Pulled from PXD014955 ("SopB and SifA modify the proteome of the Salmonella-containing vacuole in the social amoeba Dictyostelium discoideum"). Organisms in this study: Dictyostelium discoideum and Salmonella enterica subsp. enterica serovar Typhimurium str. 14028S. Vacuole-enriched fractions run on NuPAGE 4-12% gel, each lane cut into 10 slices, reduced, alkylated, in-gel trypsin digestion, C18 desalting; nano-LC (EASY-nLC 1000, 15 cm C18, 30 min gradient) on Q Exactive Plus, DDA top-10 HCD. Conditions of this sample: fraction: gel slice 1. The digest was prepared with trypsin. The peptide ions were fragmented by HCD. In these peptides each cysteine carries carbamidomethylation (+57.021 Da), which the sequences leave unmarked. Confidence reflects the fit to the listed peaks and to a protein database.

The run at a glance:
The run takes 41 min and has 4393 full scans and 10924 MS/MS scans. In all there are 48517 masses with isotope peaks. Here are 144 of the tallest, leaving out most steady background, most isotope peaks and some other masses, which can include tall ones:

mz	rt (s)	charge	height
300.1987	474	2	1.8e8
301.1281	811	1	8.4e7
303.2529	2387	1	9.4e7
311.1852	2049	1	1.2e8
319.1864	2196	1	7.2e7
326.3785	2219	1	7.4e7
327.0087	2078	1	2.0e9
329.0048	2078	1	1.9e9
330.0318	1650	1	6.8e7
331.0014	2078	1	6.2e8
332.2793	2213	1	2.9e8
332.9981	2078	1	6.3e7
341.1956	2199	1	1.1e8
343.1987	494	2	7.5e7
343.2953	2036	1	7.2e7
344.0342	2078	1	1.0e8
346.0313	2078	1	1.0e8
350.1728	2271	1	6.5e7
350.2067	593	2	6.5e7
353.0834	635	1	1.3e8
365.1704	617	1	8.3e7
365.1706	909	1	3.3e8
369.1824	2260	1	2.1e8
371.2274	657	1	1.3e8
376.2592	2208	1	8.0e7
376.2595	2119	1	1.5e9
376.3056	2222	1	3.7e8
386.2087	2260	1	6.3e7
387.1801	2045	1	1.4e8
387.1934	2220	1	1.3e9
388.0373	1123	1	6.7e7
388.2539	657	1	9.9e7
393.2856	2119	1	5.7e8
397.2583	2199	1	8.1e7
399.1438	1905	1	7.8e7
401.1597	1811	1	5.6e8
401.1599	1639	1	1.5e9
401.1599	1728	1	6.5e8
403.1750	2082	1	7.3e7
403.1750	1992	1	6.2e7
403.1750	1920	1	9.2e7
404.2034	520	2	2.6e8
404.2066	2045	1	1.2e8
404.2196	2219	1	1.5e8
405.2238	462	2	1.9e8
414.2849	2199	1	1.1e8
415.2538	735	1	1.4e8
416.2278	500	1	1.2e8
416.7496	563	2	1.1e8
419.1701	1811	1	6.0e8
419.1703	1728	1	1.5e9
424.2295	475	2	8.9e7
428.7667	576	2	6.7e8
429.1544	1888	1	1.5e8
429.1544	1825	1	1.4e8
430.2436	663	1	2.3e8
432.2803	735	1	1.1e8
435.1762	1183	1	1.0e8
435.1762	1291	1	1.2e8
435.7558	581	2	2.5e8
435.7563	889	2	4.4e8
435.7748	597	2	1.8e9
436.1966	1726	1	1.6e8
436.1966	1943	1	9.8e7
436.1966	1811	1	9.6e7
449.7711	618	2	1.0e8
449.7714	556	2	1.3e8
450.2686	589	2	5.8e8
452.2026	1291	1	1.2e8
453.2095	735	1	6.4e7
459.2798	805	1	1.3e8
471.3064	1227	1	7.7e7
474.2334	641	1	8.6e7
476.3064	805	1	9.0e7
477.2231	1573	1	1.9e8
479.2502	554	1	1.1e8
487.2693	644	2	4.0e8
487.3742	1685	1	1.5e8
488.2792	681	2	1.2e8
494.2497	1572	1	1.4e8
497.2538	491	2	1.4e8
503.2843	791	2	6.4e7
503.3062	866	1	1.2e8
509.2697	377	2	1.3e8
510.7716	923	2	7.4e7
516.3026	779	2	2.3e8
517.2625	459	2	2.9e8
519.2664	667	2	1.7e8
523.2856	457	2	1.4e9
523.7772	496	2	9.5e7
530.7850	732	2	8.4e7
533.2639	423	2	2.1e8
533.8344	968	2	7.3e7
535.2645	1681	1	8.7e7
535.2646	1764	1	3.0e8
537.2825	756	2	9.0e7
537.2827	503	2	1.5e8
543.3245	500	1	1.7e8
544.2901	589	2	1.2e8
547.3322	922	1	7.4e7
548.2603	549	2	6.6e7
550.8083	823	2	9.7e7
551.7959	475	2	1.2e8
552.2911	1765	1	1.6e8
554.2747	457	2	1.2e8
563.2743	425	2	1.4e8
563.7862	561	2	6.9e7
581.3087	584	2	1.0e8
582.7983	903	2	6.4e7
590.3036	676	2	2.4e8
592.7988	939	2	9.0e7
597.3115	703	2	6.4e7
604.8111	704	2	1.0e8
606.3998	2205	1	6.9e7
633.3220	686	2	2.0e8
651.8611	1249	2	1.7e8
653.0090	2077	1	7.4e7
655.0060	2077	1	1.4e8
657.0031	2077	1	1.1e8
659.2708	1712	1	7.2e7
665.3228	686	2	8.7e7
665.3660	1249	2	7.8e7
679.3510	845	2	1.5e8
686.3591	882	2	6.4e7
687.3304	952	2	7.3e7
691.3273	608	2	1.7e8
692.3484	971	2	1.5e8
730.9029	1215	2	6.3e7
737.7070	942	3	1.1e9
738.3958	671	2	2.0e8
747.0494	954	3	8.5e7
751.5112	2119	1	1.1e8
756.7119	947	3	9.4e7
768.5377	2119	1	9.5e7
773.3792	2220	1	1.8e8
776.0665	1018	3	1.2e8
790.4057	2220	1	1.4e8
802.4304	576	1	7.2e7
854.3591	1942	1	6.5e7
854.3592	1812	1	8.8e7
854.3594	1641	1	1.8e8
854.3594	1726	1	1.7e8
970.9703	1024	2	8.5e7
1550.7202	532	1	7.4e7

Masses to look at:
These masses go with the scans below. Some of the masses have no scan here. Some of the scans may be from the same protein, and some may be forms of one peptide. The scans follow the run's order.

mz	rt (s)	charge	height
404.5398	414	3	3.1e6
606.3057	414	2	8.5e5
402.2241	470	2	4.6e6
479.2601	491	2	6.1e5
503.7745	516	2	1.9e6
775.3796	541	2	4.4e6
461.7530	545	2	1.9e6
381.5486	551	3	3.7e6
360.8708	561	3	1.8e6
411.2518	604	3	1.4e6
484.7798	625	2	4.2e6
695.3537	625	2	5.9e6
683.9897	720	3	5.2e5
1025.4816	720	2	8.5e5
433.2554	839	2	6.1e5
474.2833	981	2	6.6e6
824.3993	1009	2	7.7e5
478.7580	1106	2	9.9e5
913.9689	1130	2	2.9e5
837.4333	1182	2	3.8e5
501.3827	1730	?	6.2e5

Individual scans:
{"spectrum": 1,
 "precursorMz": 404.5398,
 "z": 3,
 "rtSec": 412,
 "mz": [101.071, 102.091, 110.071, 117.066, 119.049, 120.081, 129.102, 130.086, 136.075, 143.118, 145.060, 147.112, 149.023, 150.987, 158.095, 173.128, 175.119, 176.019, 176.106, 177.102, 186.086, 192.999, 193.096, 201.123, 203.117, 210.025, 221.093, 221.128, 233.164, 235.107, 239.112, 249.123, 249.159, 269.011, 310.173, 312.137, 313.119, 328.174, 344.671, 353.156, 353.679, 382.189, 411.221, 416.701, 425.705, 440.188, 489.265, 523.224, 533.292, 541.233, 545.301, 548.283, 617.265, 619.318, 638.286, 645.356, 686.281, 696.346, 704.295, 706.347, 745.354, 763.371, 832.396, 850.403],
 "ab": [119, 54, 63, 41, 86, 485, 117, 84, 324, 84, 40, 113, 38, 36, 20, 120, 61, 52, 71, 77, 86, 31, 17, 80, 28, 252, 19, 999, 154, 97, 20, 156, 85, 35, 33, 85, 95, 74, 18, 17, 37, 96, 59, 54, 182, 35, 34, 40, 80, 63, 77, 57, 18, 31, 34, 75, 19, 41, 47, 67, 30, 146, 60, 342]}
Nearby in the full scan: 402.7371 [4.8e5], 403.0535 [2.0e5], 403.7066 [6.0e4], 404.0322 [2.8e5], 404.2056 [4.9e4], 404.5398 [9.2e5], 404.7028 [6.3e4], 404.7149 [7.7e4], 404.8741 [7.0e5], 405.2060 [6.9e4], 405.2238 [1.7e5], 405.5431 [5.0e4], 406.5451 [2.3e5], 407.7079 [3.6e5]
Shortlist:
#1 TFISGSAHTYK: 99%
Labelled peaks: 147.11 -> y1, 310.17 -> y2, 411.22 -> y3, 548.28 -> y4, 619.32 -> y5, 706.35 -> y6, 353.68 -> y6++, 763.37 -> y7, 382.19 -> y7++, 850.40 -> y8, 425.71 -> y8++, 249.12 -> b2, 129.10 -> y1-H2O, 130.09 -> y1-NH3, 344.67 -> y6-H2O++, 745.35 -> y7-H2O, 832.40 -> y8-H2O, 416.70 -> y8-H2O++, 221.13 -> a2, 117.07 -> int(SG-CO), 145.06 -> int(SG), 173.13 -> int(IS-CO), 201.12 -> int(IS), 239.11 -> int(HT), 353.16 -> int(GSAH), 110.07 -> H immonium, 120.08 -> F immonium, 136.08 -> Y immonium

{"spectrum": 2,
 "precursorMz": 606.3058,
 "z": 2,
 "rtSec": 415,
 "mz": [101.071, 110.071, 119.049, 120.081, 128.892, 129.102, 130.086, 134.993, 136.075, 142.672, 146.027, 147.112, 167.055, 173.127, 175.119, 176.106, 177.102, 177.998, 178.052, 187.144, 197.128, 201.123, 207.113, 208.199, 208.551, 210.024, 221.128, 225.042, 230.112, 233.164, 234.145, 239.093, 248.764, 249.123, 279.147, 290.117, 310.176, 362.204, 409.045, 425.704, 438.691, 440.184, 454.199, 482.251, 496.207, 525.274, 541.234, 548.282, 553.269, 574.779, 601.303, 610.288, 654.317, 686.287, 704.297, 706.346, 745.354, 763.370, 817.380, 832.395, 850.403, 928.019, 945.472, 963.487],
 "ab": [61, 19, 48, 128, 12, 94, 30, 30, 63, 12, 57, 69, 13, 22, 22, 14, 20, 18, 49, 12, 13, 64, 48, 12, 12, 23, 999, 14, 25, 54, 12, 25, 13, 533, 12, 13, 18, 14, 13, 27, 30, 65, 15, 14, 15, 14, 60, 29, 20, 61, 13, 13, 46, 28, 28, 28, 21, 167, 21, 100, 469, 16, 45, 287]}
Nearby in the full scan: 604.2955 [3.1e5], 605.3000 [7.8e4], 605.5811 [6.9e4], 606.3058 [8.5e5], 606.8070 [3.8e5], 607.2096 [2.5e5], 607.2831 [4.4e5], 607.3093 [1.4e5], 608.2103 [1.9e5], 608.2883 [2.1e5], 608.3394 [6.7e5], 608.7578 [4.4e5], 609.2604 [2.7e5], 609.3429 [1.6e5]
The same neutral mass as scan 1, in a different charge state and at about the same time. Recurring here: scan 1's b2, y1, y2, y4, y6, y7, y8 and y8++.
Shortlist:
#1 TFISGSAHTYK: 99%
Labelled peaks: 147.11 -> y1, 310.18 -> y2, 548.28 -> y4, 706.35 -> y6, 763.37 -> y7, 850.40 -> y8, 425.70 -> y8++, 963.49 -> y9, 482.25 -> y9++, 249.12 -> b2, 362.20 -> b3, 129.10 -> y1-H2O, 130.09 -> y1-NH3, 601.30 -> y5-H2O, 745.35 -> y7-H2O, 832.40 -> y8-H2O, 945.47 -> y9-H2O, 221.13 -> a2, 173.13 -> int(IS-CO), 201.12 -> int(IS), 110.07 -> H immonium, 120.08 -> F immonium, 136.08 -> Y immonium

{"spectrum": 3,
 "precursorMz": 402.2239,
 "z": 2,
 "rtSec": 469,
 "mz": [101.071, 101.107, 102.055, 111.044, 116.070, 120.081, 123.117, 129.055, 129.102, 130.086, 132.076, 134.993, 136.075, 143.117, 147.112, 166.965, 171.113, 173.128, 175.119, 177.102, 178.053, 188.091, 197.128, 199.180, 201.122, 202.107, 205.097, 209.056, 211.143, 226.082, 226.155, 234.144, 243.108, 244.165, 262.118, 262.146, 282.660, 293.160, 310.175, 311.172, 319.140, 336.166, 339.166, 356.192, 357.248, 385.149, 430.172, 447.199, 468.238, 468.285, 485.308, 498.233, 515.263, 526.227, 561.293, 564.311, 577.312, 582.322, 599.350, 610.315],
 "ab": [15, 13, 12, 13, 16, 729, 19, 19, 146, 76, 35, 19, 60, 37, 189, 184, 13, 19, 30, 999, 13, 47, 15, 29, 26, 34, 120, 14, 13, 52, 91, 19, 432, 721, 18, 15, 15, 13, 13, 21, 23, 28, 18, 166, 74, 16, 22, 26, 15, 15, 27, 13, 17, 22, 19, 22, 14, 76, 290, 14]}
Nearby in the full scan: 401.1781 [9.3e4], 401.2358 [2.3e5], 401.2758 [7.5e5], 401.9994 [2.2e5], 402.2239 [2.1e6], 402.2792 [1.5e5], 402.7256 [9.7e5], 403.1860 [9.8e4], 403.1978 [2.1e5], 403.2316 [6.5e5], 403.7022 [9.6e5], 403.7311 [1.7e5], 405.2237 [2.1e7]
Shortlist:
#1 GFNQIPK: 99%
Labelled peaks: 147.11 -> y1, 244.17 -> y2, 357.25 -> y3, 485.31 -> y4, 599.35 -> y5, 205.10 -> b2, 319.14 -> b3, 447.20 -> b4, 129.10 -> y1-H2O, 130.09 -> y1-NH3, 226.16 -> y2-H2O, 468.29 -> y4-NH3, 582.32 -> y5-NH3, 430.17 -> b4-NH3, 177.10 -> a2, 211.14 -> int(IP), 243.11 -> int(NQ), 262.12 -> int(FN), 356.19 -> int(NQI), 101.07 -> Q immonium, 101.11 -> K immonium, 120.08 -> F immonium

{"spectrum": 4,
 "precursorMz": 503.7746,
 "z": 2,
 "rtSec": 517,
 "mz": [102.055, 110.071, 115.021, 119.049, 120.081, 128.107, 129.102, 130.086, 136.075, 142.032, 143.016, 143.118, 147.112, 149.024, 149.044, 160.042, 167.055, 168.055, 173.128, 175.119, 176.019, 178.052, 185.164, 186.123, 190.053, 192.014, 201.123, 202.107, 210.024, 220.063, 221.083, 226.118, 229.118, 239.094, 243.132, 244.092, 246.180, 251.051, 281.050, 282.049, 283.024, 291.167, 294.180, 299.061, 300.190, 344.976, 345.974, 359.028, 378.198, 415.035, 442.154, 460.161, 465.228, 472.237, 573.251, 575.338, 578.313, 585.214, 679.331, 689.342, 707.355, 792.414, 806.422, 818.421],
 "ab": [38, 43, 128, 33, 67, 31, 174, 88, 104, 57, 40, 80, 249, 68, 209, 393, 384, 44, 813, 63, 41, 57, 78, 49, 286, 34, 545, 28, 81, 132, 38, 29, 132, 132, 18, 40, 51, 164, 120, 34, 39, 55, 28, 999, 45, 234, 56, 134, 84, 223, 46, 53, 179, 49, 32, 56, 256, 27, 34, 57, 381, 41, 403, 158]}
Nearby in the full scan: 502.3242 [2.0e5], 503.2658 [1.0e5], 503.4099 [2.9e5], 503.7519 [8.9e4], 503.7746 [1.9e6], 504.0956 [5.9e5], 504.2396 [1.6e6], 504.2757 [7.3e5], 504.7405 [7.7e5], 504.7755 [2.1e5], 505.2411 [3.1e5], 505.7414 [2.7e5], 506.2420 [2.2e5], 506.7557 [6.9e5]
Shortlist:
#1 SLVEISSGSK: 99%
Labelled peaks: 147.11 -> y1, 291.17 -> y3, 378.20 -> y4, 465.23 -> y5, 578.31 -> y6, 707.36 -> y7, 806.42 -> y8, 201.12 -> b2, 300.19 -> b3, 129.10 -> y1-H2O, 130.09 -> y1-NH3, 689.34 -> y7-H2O, 173.13 -> a2, 102.06 -> E immonium

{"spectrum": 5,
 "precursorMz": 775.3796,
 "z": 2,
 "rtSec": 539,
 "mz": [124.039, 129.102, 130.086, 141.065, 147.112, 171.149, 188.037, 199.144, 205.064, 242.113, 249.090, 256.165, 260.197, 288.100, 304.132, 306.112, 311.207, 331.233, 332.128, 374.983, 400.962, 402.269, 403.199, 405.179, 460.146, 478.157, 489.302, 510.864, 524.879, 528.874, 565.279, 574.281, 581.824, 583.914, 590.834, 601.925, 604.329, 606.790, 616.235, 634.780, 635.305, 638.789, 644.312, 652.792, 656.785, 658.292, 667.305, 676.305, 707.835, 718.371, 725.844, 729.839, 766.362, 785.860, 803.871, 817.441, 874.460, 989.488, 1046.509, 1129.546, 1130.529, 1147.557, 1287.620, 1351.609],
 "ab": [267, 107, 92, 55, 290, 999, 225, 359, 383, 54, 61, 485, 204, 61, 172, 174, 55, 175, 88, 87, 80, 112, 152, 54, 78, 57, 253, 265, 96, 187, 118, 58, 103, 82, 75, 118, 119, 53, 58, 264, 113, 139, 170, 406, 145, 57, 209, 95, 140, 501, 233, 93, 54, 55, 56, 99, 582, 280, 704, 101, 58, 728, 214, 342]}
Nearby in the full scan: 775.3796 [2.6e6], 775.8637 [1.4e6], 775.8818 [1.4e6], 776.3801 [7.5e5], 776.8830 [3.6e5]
Shortlist:
#1 VVGM[+15.9949]TGDGVNDSAALK: 99%
Labelled peaks: 147.11 -> y1, 260.20 -> y2, 331.23 -> y3, 402.27 -> y4, 489.30 -> y5, 604.33 -> y6, 718.37 -> y7, 817.44 -> y8, 874.46 -> y9, 989.49 -> y10, 1046.51 -> y11, 1147.56 -> y12, 574.28 -> y12++, 1351.61 -> y14, 725.84 -> y15++, 199.14 -> b2, 256.17 -> b3, 403.20 -> b4, 129.10 -> y1-H2O, 130.09 -> y1-NH3, 1129.55 -> y12-H2O, 1130.53 -> y12-NH3, 565.28 -> y12-H2O++, 638.79 -> y13-H2O++, 1287.62 -> y14-CH4SO, 667.31 -> y14-H2O++, 171.15 -> a2, 205.06 -> int(GM[+15.9949]), 249.09 -> int(M[+15.9949]T), 288.10 -> int(GM[+15.9949]T-H2O), 304.13 -> int(VGM[+15.9949]), 306.11 -> int(GM[+15.9949]T), 405.18 -> int(VGM[+15.9949]T)

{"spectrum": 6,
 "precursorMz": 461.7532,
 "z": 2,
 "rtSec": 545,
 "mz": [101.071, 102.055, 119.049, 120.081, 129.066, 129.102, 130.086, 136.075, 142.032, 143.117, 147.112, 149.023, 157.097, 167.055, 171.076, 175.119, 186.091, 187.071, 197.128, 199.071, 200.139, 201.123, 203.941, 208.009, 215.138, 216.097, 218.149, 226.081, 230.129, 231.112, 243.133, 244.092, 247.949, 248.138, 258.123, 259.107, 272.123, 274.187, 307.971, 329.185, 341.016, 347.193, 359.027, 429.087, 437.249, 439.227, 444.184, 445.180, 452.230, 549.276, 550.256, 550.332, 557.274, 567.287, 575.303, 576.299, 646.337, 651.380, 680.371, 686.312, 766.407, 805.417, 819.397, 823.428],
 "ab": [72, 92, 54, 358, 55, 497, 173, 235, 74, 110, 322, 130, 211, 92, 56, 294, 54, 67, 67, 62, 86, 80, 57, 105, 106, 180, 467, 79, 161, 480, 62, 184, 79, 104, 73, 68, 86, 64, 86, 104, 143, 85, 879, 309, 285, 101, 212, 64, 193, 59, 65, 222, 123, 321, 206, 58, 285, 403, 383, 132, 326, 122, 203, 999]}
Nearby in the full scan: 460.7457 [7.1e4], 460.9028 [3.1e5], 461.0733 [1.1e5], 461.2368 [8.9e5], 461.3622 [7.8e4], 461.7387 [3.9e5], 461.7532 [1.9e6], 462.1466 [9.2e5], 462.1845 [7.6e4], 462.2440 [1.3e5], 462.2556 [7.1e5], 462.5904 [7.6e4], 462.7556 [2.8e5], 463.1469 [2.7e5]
Shortlist:
#1 VGDTLYVR: 99%
Labelled peaks: 175.12 -> y1, 274.19 -> y2, 437.25 -> y3, 550.33 -> y4, 651.38 -> y5, 766.41 -> y6, 823.43 -> y7, 157.10 -> b2, 272.12 -> b3, 805.42 -> y7-H2O, 129.10 -> a2, 136.08 -> Y immonium

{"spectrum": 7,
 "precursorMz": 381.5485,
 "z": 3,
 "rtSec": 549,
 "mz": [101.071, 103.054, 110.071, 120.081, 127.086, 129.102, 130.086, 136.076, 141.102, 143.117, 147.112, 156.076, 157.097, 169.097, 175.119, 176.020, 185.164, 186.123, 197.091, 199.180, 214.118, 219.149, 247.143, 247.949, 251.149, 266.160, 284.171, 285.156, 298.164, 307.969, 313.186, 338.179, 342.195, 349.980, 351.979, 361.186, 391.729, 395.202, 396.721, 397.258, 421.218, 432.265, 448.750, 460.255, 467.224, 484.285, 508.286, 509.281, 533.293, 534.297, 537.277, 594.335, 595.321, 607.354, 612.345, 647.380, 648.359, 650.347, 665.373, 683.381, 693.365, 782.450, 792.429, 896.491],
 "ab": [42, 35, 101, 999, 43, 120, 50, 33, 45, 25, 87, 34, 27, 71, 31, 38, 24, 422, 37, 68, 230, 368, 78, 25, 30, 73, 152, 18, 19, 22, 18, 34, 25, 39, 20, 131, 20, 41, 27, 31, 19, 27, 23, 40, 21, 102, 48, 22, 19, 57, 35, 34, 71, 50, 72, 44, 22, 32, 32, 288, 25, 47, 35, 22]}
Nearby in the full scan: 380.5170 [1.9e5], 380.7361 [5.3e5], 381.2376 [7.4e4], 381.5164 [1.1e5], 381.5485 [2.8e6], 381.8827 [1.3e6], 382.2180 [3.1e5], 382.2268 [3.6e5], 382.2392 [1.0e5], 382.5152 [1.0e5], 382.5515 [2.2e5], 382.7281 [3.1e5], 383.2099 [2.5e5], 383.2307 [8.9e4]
Shortlist:
#1 FVNVAQSLHK: 99%
Labelled peaks: 147.11 -> y1, 284.17 -> y2, 397.26 -> y3, 484.29 -> y4, 612.35 -> y5, 683.38 -> y6, 342.20 -> y6++, 782.45 -> y7, 391.73 -> y7++, 896.49 -> y8, 448.75 -> y8++, 247.14 -> b2, 361.19 -> b3, 460.26 -> b4, 129.10 -> y1-H2O, 130.09 -> y1-NH3, 266.16 -> y2-H2O, 594.34 -> y5-H2O, 595.32 -> y5-NH3, 298.16 -> y5-NH3++, 665.37 -> y6-H2O, 219.15 -> a2, 186.12 -> int(VN-CO), 214.12 -> int(VN), 251.15 -> int(LH), 285.16 -> int(NVA), 313.19 -> int(VNV), 338.18 -> int(SLH), 101.07 -> Q immonium, 110.07 -> H immonium, 120.08 -> F immonium

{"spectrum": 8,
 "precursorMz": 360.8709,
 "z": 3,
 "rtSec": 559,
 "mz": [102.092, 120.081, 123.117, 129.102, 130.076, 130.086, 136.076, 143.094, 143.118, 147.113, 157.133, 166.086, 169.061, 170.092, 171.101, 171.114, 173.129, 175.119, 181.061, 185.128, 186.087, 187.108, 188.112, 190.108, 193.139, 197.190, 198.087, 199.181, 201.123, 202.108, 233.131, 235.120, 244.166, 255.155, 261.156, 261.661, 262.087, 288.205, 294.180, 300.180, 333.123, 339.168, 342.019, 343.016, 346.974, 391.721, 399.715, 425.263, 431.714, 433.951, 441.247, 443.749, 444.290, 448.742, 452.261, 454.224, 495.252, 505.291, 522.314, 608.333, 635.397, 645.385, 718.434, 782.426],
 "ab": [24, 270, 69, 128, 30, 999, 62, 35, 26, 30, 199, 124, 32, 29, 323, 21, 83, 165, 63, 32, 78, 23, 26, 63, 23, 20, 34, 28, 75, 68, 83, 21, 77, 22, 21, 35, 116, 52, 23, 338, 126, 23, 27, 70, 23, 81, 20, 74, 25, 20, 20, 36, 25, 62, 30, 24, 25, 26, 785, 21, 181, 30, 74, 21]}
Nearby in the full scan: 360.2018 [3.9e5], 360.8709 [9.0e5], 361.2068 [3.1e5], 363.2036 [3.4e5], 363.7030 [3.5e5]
Shortlist:
#1 LANM[+15.9949]LPHLR: 99%
Labelled peaks: 175.12 -> y1, 288.21 -> y2, 425.26 -> y3, 522.31 -> y4, 261.66 -> y4++, 635.40 -> y5, 782.43 -> y6, 391.72 -> y6++, 448.74 -> y7++, 185.13 -> b2, 505.29 -> y4-NH3, 718.43 -> y6-CH4SO, 157.13 -> a2, 333.12 -> int(ANM[+15.9949])

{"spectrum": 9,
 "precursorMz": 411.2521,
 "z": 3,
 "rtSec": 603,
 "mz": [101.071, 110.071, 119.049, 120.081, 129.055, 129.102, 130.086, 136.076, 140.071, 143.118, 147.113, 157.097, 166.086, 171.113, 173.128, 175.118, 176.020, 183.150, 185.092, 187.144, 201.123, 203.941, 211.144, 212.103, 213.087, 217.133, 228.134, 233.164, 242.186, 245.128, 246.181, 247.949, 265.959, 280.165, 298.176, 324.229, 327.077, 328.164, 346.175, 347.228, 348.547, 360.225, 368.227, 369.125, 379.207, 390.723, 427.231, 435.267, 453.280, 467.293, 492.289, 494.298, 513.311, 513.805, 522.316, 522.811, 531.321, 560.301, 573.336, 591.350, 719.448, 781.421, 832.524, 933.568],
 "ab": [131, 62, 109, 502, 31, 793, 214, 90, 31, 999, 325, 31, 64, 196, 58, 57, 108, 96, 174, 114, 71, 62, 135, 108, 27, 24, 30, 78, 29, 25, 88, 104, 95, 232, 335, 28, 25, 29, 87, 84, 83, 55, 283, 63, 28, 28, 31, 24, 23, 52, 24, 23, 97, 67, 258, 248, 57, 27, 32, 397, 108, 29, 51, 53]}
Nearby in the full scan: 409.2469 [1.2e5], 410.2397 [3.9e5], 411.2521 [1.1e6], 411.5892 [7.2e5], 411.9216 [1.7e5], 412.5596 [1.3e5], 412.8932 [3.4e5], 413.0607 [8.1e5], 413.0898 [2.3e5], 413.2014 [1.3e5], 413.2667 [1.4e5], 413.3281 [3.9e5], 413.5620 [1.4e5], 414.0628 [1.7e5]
Shortlist:
#1 AVQTLKPFTVK: 99%
Labelled peaks: 147.11 -> y1, 246.18 -> y2, 347.23 -> y3, 494.30 -> y4, 591.35 -> y5, 719.45 -> y6, 360.23 -> y6++, 832.52 -> y7, 933.57 -> y8, 467.29 -> y8++, 531.32 -> y9++, 171.11 -> b2, 129.10 -> y1-H2O, 130.09 -> y1-NH3, 573.34 -> y5-H2O, 522.32 -> y9-H2O++, 522.81 -> y9-NH3++, 143.12 -> a2, 173.13 -> int(TV-CO), 201.12 -> int(TV), 217.13 -> int(PF-CO), 228.13 -> int(VQ), 242.19 -> int(LK), 245.13 -> int(PF), 328.16 -> int(PFT-H2O), 346.18 -> int(PFT), 101.07 -> Q immonium, 120.08 -> F immonium

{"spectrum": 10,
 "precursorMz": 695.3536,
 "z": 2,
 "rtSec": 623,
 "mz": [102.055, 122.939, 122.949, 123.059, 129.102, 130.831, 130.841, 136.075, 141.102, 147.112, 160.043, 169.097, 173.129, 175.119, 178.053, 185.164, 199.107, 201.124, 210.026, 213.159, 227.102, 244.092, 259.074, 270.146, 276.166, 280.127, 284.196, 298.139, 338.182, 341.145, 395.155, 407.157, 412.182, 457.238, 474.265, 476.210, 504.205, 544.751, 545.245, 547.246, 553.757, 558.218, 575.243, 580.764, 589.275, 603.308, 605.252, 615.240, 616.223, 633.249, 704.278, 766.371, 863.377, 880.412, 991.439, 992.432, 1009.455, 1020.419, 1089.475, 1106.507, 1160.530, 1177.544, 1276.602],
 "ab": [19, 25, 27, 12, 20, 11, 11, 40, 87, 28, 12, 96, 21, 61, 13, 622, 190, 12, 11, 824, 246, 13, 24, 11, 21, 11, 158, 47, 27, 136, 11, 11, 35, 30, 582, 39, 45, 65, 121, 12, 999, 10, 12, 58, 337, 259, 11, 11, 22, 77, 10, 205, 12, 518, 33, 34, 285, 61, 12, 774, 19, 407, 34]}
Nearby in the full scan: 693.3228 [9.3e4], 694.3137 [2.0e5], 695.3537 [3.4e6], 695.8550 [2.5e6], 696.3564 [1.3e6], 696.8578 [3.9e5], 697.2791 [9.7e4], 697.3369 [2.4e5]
Shortlist:
#1 IVAPENYEPTTR: 99%
Labelled peaks: 175.12 -> y1, 276.17 -> y2, 474.27 -> y4, 603.31 -> y5, 766.37 -> y6, 880.41 -> y7, 1009.46 -> y8, 1106.51 -> y9, 553.76 -> y9++, 1177.54 -> y10, 589.28 -> y10++, 1276.60 -> y11, 213.16 -> b2, 284.20 -> b3, 457.24 -> y4-NH3, 991.44 -> y8-H2O, 992.43 -> y8-NH3, 1089.48 -> y9-NH3, 544.75 -> y9-H2O++, 545.25 -> y9-NH3++, 580.76 -> y10-NH3++, 185.16 -> a2, 141.10 -> int(AP-CO), 169.10 -> int(AP), 199.11 -> int(PT), 227.10 -> int(PE), 244.09 -> int(EN), 280.13 -> int(APE-H2O), 298.14 -> int(APE), 341.15 -> int(PEN), 407.16 -> int(ENY), 412.18 -> int(APEN), 504.21 -> int(PENY), 633.25 -> int(PENYE), 102.06 -> E immonium, 136.08 -> Y immonium

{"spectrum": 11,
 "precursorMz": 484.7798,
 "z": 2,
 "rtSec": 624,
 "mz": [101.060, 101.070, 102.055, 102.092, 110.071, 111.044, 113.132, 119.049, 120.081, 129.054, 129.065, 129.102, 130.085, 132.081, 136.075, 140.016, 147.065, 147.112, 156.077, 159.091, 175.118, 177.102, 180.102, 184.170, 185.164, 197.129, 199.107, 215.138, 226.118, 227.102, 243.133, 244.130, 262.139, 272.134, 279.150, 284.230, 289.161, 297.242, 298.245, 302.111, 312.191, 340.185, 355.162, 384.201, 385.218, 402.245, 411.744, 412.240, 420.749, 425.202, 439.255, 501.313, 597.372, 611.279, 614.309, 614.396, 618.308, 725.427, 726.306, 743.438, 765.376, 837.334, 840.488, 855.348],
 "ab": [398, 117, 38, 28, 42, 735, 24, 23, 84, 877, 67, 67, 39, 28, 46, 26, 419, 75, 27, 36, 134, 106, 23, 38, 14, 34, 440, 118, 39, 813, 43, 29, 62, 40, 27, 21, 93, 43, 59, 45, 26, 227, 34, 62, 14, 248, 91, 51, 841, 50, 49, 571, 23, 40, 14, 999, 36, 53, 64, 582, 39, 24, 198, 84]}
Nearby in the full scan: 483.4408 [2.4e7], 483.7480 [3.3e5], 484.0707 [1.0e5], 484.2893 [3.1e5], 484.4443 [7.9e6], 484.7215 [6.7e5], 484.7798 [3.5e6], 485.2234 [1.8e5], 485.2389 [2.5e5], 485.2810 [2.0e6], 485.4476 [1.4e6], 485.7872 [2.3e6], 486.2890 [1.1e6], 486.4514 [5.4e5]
Shortlist:
#1 GAPEIVLNR: 99%
Labelled peaks: 175.12 -> y1, 289.16 -> y2, 402.25 -> y3, 501.31 -> y4, 614.40 -> y5, 743.44 -> y6, 840.49 -> y7, 420.75 -> y7++, 129.07 -> b2, 226.12 -> b3, 355.16 -> b4, 272.13 -> y2-NH3, 385.22 -> y3-NH3, 597.37 -> y5-NH3, 725.43 -> y6-H2O, 411.74 -> y7-H2O++, 412.24 -> y7-NH3++, 101.07 -> a2, 199.11 -> int(PE-CO), 215.14 -> int(EI-CO), 227.10 -> int(PE), 243.13 -> int(EI), 340.19 -> int(PEI), 439.26 -> int(PEIV), 102.06 -> E immonium

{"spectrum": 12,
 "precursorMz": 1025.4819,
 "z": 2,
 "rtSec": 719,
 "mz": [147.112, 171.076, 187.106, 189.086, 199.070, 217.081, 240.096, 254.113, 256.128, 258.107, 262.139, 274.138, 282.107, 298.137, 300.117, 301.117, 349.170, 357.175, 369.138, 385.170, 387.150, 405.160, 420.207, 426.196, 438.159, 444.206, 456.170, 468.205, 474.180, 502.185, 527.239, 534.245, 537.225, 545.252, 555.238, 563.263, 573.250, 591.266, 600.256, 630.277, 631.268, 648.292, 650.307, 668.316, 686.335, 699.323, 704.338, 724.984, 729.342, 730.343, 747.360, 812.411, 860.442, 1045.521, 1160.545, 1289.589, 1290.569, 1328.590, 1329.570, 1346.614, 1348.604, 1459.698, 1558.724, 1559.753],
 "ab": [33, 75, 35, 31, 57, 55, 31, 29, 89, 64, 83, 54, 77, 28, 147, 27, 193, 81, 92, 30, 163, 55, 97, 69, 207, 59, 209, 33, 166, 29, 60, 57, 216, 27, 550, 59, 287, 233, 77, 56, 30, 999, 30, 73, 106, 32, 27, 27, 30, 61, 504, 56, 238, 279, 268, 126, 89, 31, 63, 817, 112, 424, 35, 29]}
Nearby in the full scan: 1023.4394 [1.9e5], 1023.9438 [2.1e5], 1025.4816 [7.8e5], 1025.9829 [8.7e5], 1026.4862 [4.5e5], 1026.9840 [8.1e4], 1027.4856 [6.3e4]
Shortlist:
#1 ESTSSVIGEDGQIVGGNASDK: 99%
Labelled peaks: 147.11 -> y1, 262.14 -> y2, 349.17 -> y3, 420.21 -> y4, 534.25 -> y5, 648.29 -> y7, 747.36 -> y8, 860.44 -> y9, 1045.52 -> y11, 1160.55 -> y12, 1289.59 -> y13, 1346.61 -> y14, 217.08 -> b2, 405.16 -> b4, 704.34 -> b7, 630.28 -> y7-H2O, 631.27 -> y7-NH3, 729.34 -> y8-H2O, 1328.59 -> y14-H2O, 199.07 -> b2-H2O, 300.12 -> b3-H2O, 387.15 -> b4-H2O, 474.18 -> b5-H2O, 573.25 -> b6-H2O, 686.34 -> b7-H2O, 189.09 -> a2, 187.11 -> int(SV), 256.13 -> int(SSV-H2O), 274.14 -> int(SSV)

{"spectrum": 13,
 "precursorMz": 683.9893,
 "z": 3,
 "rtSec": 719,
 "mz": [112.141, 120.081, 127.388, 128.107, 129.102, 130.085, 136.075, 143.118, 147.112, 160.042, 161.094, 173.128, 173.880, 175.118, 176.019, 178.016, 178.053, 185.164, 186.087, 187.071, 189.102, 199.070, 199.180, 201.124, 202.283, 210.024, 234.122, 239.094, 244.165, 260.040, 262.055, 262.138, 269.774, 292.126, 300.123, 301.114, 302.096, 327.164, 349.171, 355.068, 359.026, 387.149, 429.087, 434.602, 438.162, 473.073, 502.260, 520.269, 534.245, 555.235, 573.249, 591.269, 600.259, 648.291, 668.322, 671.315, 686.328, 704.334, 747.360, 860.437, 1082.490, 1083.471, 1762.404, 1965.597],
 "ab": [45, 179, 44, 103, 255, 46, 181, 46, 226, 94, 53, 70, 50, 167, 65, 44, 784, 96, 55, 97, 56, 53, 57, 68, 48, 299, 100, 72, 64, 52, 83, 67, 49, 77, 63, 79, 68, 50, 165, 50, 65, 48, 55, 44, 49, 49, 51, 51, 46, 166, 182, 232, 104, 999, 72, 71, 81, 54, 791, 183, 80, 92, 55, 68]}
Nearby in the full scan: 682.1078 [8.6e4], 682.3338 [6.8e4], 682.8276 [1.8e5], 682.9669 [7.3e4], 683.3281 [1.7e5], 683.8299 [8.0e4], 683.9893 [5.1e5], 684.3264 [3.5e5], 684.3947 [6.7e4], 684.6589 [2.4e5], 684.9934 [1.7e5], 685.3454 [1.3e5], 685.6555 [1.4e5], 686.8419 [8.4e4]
The same neutral mass as scan 12, at another charge and at about the same time. Recurring here: that scan's b7, y1, y2, y3, y5, y7, y8 and y9.
Shortlist:
#1 ESTSSVIGEDGQIVGGNASDK: 90%
Labelled peaks: 147.11 -> y1, 262.14 -> y2, 349.17 -> y3, 534.25 -> y5, 648.29 -> y7, 747.36 -> y8, 860.44 -> y9, 591.27 -> b6, 704.33 -> b7, 129.10 -> y1-H2O, 130.09 -> y1-NH3, 199.07 -> b2-H2O, 300.12 -> b3-H2O, 387.15 -> b4-H2O, 573.25 -> b6-H2O, 686.33 -> b7-H2O, 186.09 -> int(GQ), 187.07 -> int(GE), 301.11 -> int(DGQ), 302.10 -> int(GED)

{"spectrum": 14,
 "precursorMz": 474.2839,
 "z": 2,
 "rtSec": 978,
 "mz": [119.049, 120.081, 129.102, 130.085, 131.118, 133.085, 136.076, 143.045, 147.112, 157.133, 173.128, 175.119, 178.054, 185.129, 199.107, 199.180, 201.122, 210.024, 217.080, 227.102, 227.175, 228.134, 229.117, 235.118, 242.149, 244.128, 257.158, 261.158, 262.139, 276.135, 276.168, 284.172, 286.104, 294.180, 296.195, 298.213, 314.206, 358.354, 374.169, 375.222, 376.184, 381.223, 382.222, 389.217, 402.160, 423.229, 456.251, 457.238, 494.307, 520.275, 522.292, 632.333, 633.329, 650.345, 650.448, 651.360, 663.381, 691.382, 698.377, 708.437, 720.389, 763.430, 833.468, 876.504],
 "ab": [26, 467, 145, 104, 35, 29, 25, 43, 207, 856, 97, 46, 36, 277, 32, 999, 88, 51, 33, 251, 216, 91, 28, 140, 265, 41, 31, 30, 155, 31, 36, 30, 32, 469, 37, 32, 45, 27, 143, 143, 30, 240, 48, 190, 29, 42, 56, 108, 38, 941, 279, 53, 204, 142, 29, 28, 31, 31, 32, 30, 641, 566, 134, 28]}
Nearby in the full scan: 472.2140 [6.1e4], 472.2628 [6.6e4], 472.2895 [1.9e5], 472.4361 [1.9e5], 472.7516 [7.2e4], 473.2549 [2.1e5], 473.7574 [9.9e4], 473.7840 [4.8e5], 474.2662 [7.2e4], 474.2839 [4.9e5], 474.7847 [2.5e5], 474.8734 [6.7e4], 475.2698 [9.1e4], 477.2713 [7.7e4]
Shortlist:
#1 ALLQFLDK: 99%
Labelled peaks: 147.11 -> y1, 262.14 -> y2, 375.22 -> y3, 522.29 -> y4, 650.35 -> y5, 763.43 -> y6, 382.22 -> y6++, 876.50 -> y7, 185.13 -> b2, 298.21 -> b3, 129.10 -> y1-H2O, 130.09 -> y1-NH3, 244.13 -> y2-H2O, 632.33 -> y5-H2O, 633.33 -> y5-NH3, 157.13 -> a2, 376.18 -> int(FLD), 389.22 -> int(LQF), 120.08 -> F immonium

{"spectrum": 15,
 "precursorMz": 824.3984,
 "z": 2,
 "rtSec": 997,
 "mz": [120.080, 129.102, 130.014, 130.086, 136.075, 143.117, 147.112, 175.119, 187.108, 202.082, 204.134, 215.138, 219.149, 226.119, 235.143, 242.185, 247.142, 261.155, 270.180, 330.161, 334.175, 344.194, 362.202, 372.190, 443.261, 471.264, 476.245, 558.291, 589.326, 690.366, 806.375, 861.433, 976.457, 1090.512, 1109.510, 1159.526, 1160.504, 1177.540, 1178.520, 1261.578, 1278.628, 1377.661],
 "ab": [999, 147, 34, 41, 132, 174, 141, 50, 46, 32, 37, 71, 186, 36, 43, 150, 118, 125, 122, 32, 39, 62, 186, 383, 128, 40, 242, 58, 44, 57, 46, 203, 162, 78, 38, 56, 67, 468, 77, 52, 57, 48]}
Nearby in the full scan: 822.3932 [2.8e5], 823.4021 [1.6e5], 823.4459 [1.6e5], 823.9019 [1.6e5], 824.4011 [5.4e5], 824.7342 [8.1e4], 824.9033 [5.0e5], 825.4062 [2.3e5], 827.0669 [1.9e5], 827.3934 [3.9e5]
Shortlist:
#1 [-17.0265]-QLFVSNDGNTLNTNK: 99%
Labelled peaks: 147.11 -> y1, 261.16 -> y2, 362.20 -> y3, 476.25 -> y4, 589.33 -> y5, 690.37 -> y6, 861.43 -> y8, 976.46 -> y9, 1090.51 -> y10, 1177.54 -> y11, 372.19 -> b3, 471.26 -> b4, 558.29 -> b5, 129.10 -> y1-H2O, 130.09 -> y1-NH3, 1159.53 -> y11-H2O, 1160.50 -> y11-NH3, 344.19 -> a3, 443.26 -> a4, 187.11 -> int(VS), 202.08 -> int(SN), 215.14 -> int(TL), 219.15 -> int(FV-CO), 247.14 -> int(FV), 334.18 -> int(FVS), 120.08 -> F immonium

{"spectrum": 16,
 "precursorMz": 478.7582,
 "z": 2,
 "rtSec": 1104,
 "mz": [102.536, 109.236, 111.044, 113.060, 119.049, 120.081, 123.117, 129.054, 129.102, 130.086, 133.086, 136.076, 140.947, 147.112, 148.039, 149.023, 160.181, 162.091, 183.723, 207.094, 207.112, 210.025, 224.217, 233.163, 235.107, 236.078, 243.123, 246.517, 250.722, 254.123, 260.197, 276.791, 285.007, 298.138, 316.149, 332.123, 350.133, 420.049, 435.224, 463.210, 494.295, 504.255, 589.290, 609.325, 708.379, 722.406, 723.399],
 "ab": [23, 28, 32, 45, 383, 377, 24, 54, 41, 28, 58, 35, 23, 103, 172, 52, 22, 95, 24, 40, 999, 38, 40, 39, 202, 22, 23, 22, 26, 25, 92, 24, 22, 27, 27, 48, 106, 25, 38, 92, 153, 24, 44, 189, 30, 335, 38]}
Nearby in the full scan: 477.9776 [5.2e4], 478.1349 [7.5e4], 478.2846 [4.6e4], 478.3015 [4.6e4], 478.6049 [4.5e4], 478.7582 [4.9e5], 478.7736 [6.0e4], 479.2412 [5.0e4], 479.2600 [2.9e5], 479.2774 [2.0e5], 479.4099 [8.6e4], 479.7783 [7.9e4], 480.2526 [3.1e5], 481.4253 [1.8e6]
Shortlist:
#1 SFIDSFLK: 90%
Labelled peaks: 147.11 -> y1, 260.20 -> y2, 494.30 -> y4, 609.33 -> y5, 722.41 -> y6, 235.11 -> b2, 129.10 -> y1-H2O, 130.09 -> y1-NH3, 207.11 -> a2, 298.14 -> int(IDS-H2O), 316.15 -> int(IDS), 332.12 -> int(DSF-H2O), 350.13 -> int(DSF), 120.08 -> F immonium

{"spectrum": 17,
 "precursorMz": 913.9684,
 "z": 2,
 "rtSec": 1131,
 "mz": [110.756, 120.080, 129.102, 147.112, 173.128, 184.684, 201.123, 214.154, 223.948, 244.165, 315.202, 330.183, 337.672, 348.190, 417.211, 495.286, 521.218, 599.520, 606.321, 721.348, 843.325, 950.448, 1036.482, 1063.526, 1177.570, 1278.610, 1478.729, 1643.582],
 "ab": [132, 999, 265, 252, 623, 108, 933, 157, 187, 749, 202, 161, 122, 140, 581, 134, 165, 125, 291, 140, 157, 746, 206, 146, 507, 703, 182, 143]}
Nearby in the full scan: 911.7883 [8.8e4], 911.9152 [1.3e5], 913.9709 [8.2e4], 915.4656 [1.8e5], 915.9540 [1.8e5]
Shortlist:
#1 SLFSITNITQDYQAPK isolated at M+1: 99%
Labelled peaks: 147.11 -> y1, 244.17 -> y2, 315.20 -> y3, 606.32 -> y5, 721.35 -> y6, 950.45 -> y8, 1063.53 -> y9, 1177.57 -> y10, 1278.61 -> y11, 1478.73 -> y13, 201.12 -> b2, 348.19 -> b3, 129.10 -> y1-H2O, 330.18 -> b3-H2O, 417.21 -> b4-H2O, 173.13 -> a2, 120.08 -> F immonium

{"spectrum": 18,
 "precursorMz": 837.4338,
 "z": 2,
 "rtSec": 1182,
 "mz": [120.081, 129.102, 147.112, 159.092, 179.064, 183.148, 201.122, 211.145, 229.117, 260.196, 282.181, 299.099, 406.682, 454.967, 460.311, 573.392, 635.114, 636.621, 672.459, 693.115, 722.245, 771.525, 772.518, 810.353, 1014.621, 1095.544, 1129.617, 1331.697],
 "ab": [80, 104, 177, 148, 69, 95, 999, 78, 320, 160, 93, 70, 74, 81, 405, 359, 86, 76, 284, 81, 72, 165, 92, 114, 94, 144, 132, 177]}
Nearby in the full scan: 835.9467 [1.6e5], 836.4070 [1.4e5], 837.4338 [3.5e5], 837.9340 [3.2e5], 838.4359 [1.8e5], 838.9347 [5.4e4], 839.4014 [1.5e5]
Shortlist:
#1 DLNSDDNEVVISILK: 99%
Labelled peaks: 147.11 -> y1, 260.20 -> y2, 460.31 -> y4, 573.39 -> y5, 672.46 -> y6, 771.53 -> y7, 1014.62 -> y9, 1331.70 -> y12, 229.12 -> b2, 129.10 -> y1-H2O, 201.12 -> a2

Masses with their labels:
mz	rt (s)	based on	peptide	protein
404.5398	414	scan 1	TFISGSAHTYK	Calcium-transporting ATPase (Q54PE8)
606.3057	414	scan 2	TFISGSAHTYK	Calcium-transporting ATPase (Q54PE8)
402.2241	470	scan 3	GFNQIPK	Calcium-transporting ATPase (Q54PE8)
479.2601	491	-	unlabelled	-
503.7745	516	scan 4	SLVEISSGSK	mhkB
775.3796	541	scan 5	VVGM[+15.9949]TGDGVNDSAALK	Calcium-transporting ATPase (Q54PE8)
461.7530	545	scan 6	VGDTLYVR	mhkB
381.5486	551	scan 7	FVNVAQSLHK	Calcium-transporting ATPase (Q54PE8)
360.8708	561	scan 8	LANM[+15.9949]LPHLR	Calcium-transporting ATPase (Q54PE8)
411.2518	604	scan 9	AVQTLKPFTVK	rpl13
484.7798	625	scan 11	GAPEIVLNR	Calcium-transporting ATPase (Q54PE8)
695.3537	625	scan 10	IVAPENYEPTTR	Calcium-transporting ATPase (Q54PE8)
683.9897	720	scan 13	ESTSSVIGEDGQIVGGNASDK	Calcium-transporting ATPase (Q54PE8)
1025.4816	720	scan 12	ESTSSVIGEDGQIVGGNASDK	Calcium-transporting ATPase (Q54PE8)
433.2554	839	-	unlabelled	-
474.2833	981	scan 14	ALLQFLDK	Calcium-transporting ATPase (Q54PE8)
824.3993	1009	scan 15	[-17.0265]-QLFVSNDGNTLNTNK	mhkB
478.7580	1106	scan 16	SFIDSFLK	DDB_G0284019
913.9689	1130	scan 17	SLFSITNITQDYQAPK isolated at M+1	tstA
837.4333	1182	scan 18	DLNSDDNEVVISILK	tstA
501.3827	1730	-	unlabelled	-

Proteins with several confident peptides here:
- Scans 1, 2, 3, 5, 7, 8, 10, 11, 12, 13 and 14: 9 peptides of Calcium-transporting ATPase (DDB_G0284605, Q54PE8). These scans cover residues 167-178, 357-374, 386-414, 479-487, 617-625 and 638-663 of its 927 residues.
- Scans 4, 6 and 15: 3 peptides of Myosin heavy chain kinase B (mhkB, P90648). These scans cover residues 85-92, 387-396 and 407-421 of its 732 residues.
- Scans 17 and 18: 2 peptides of TSET complex member tstA (tstA, Q54NU8). These scans cover residues 82-96 and 1345-1360 of its 1408 residues.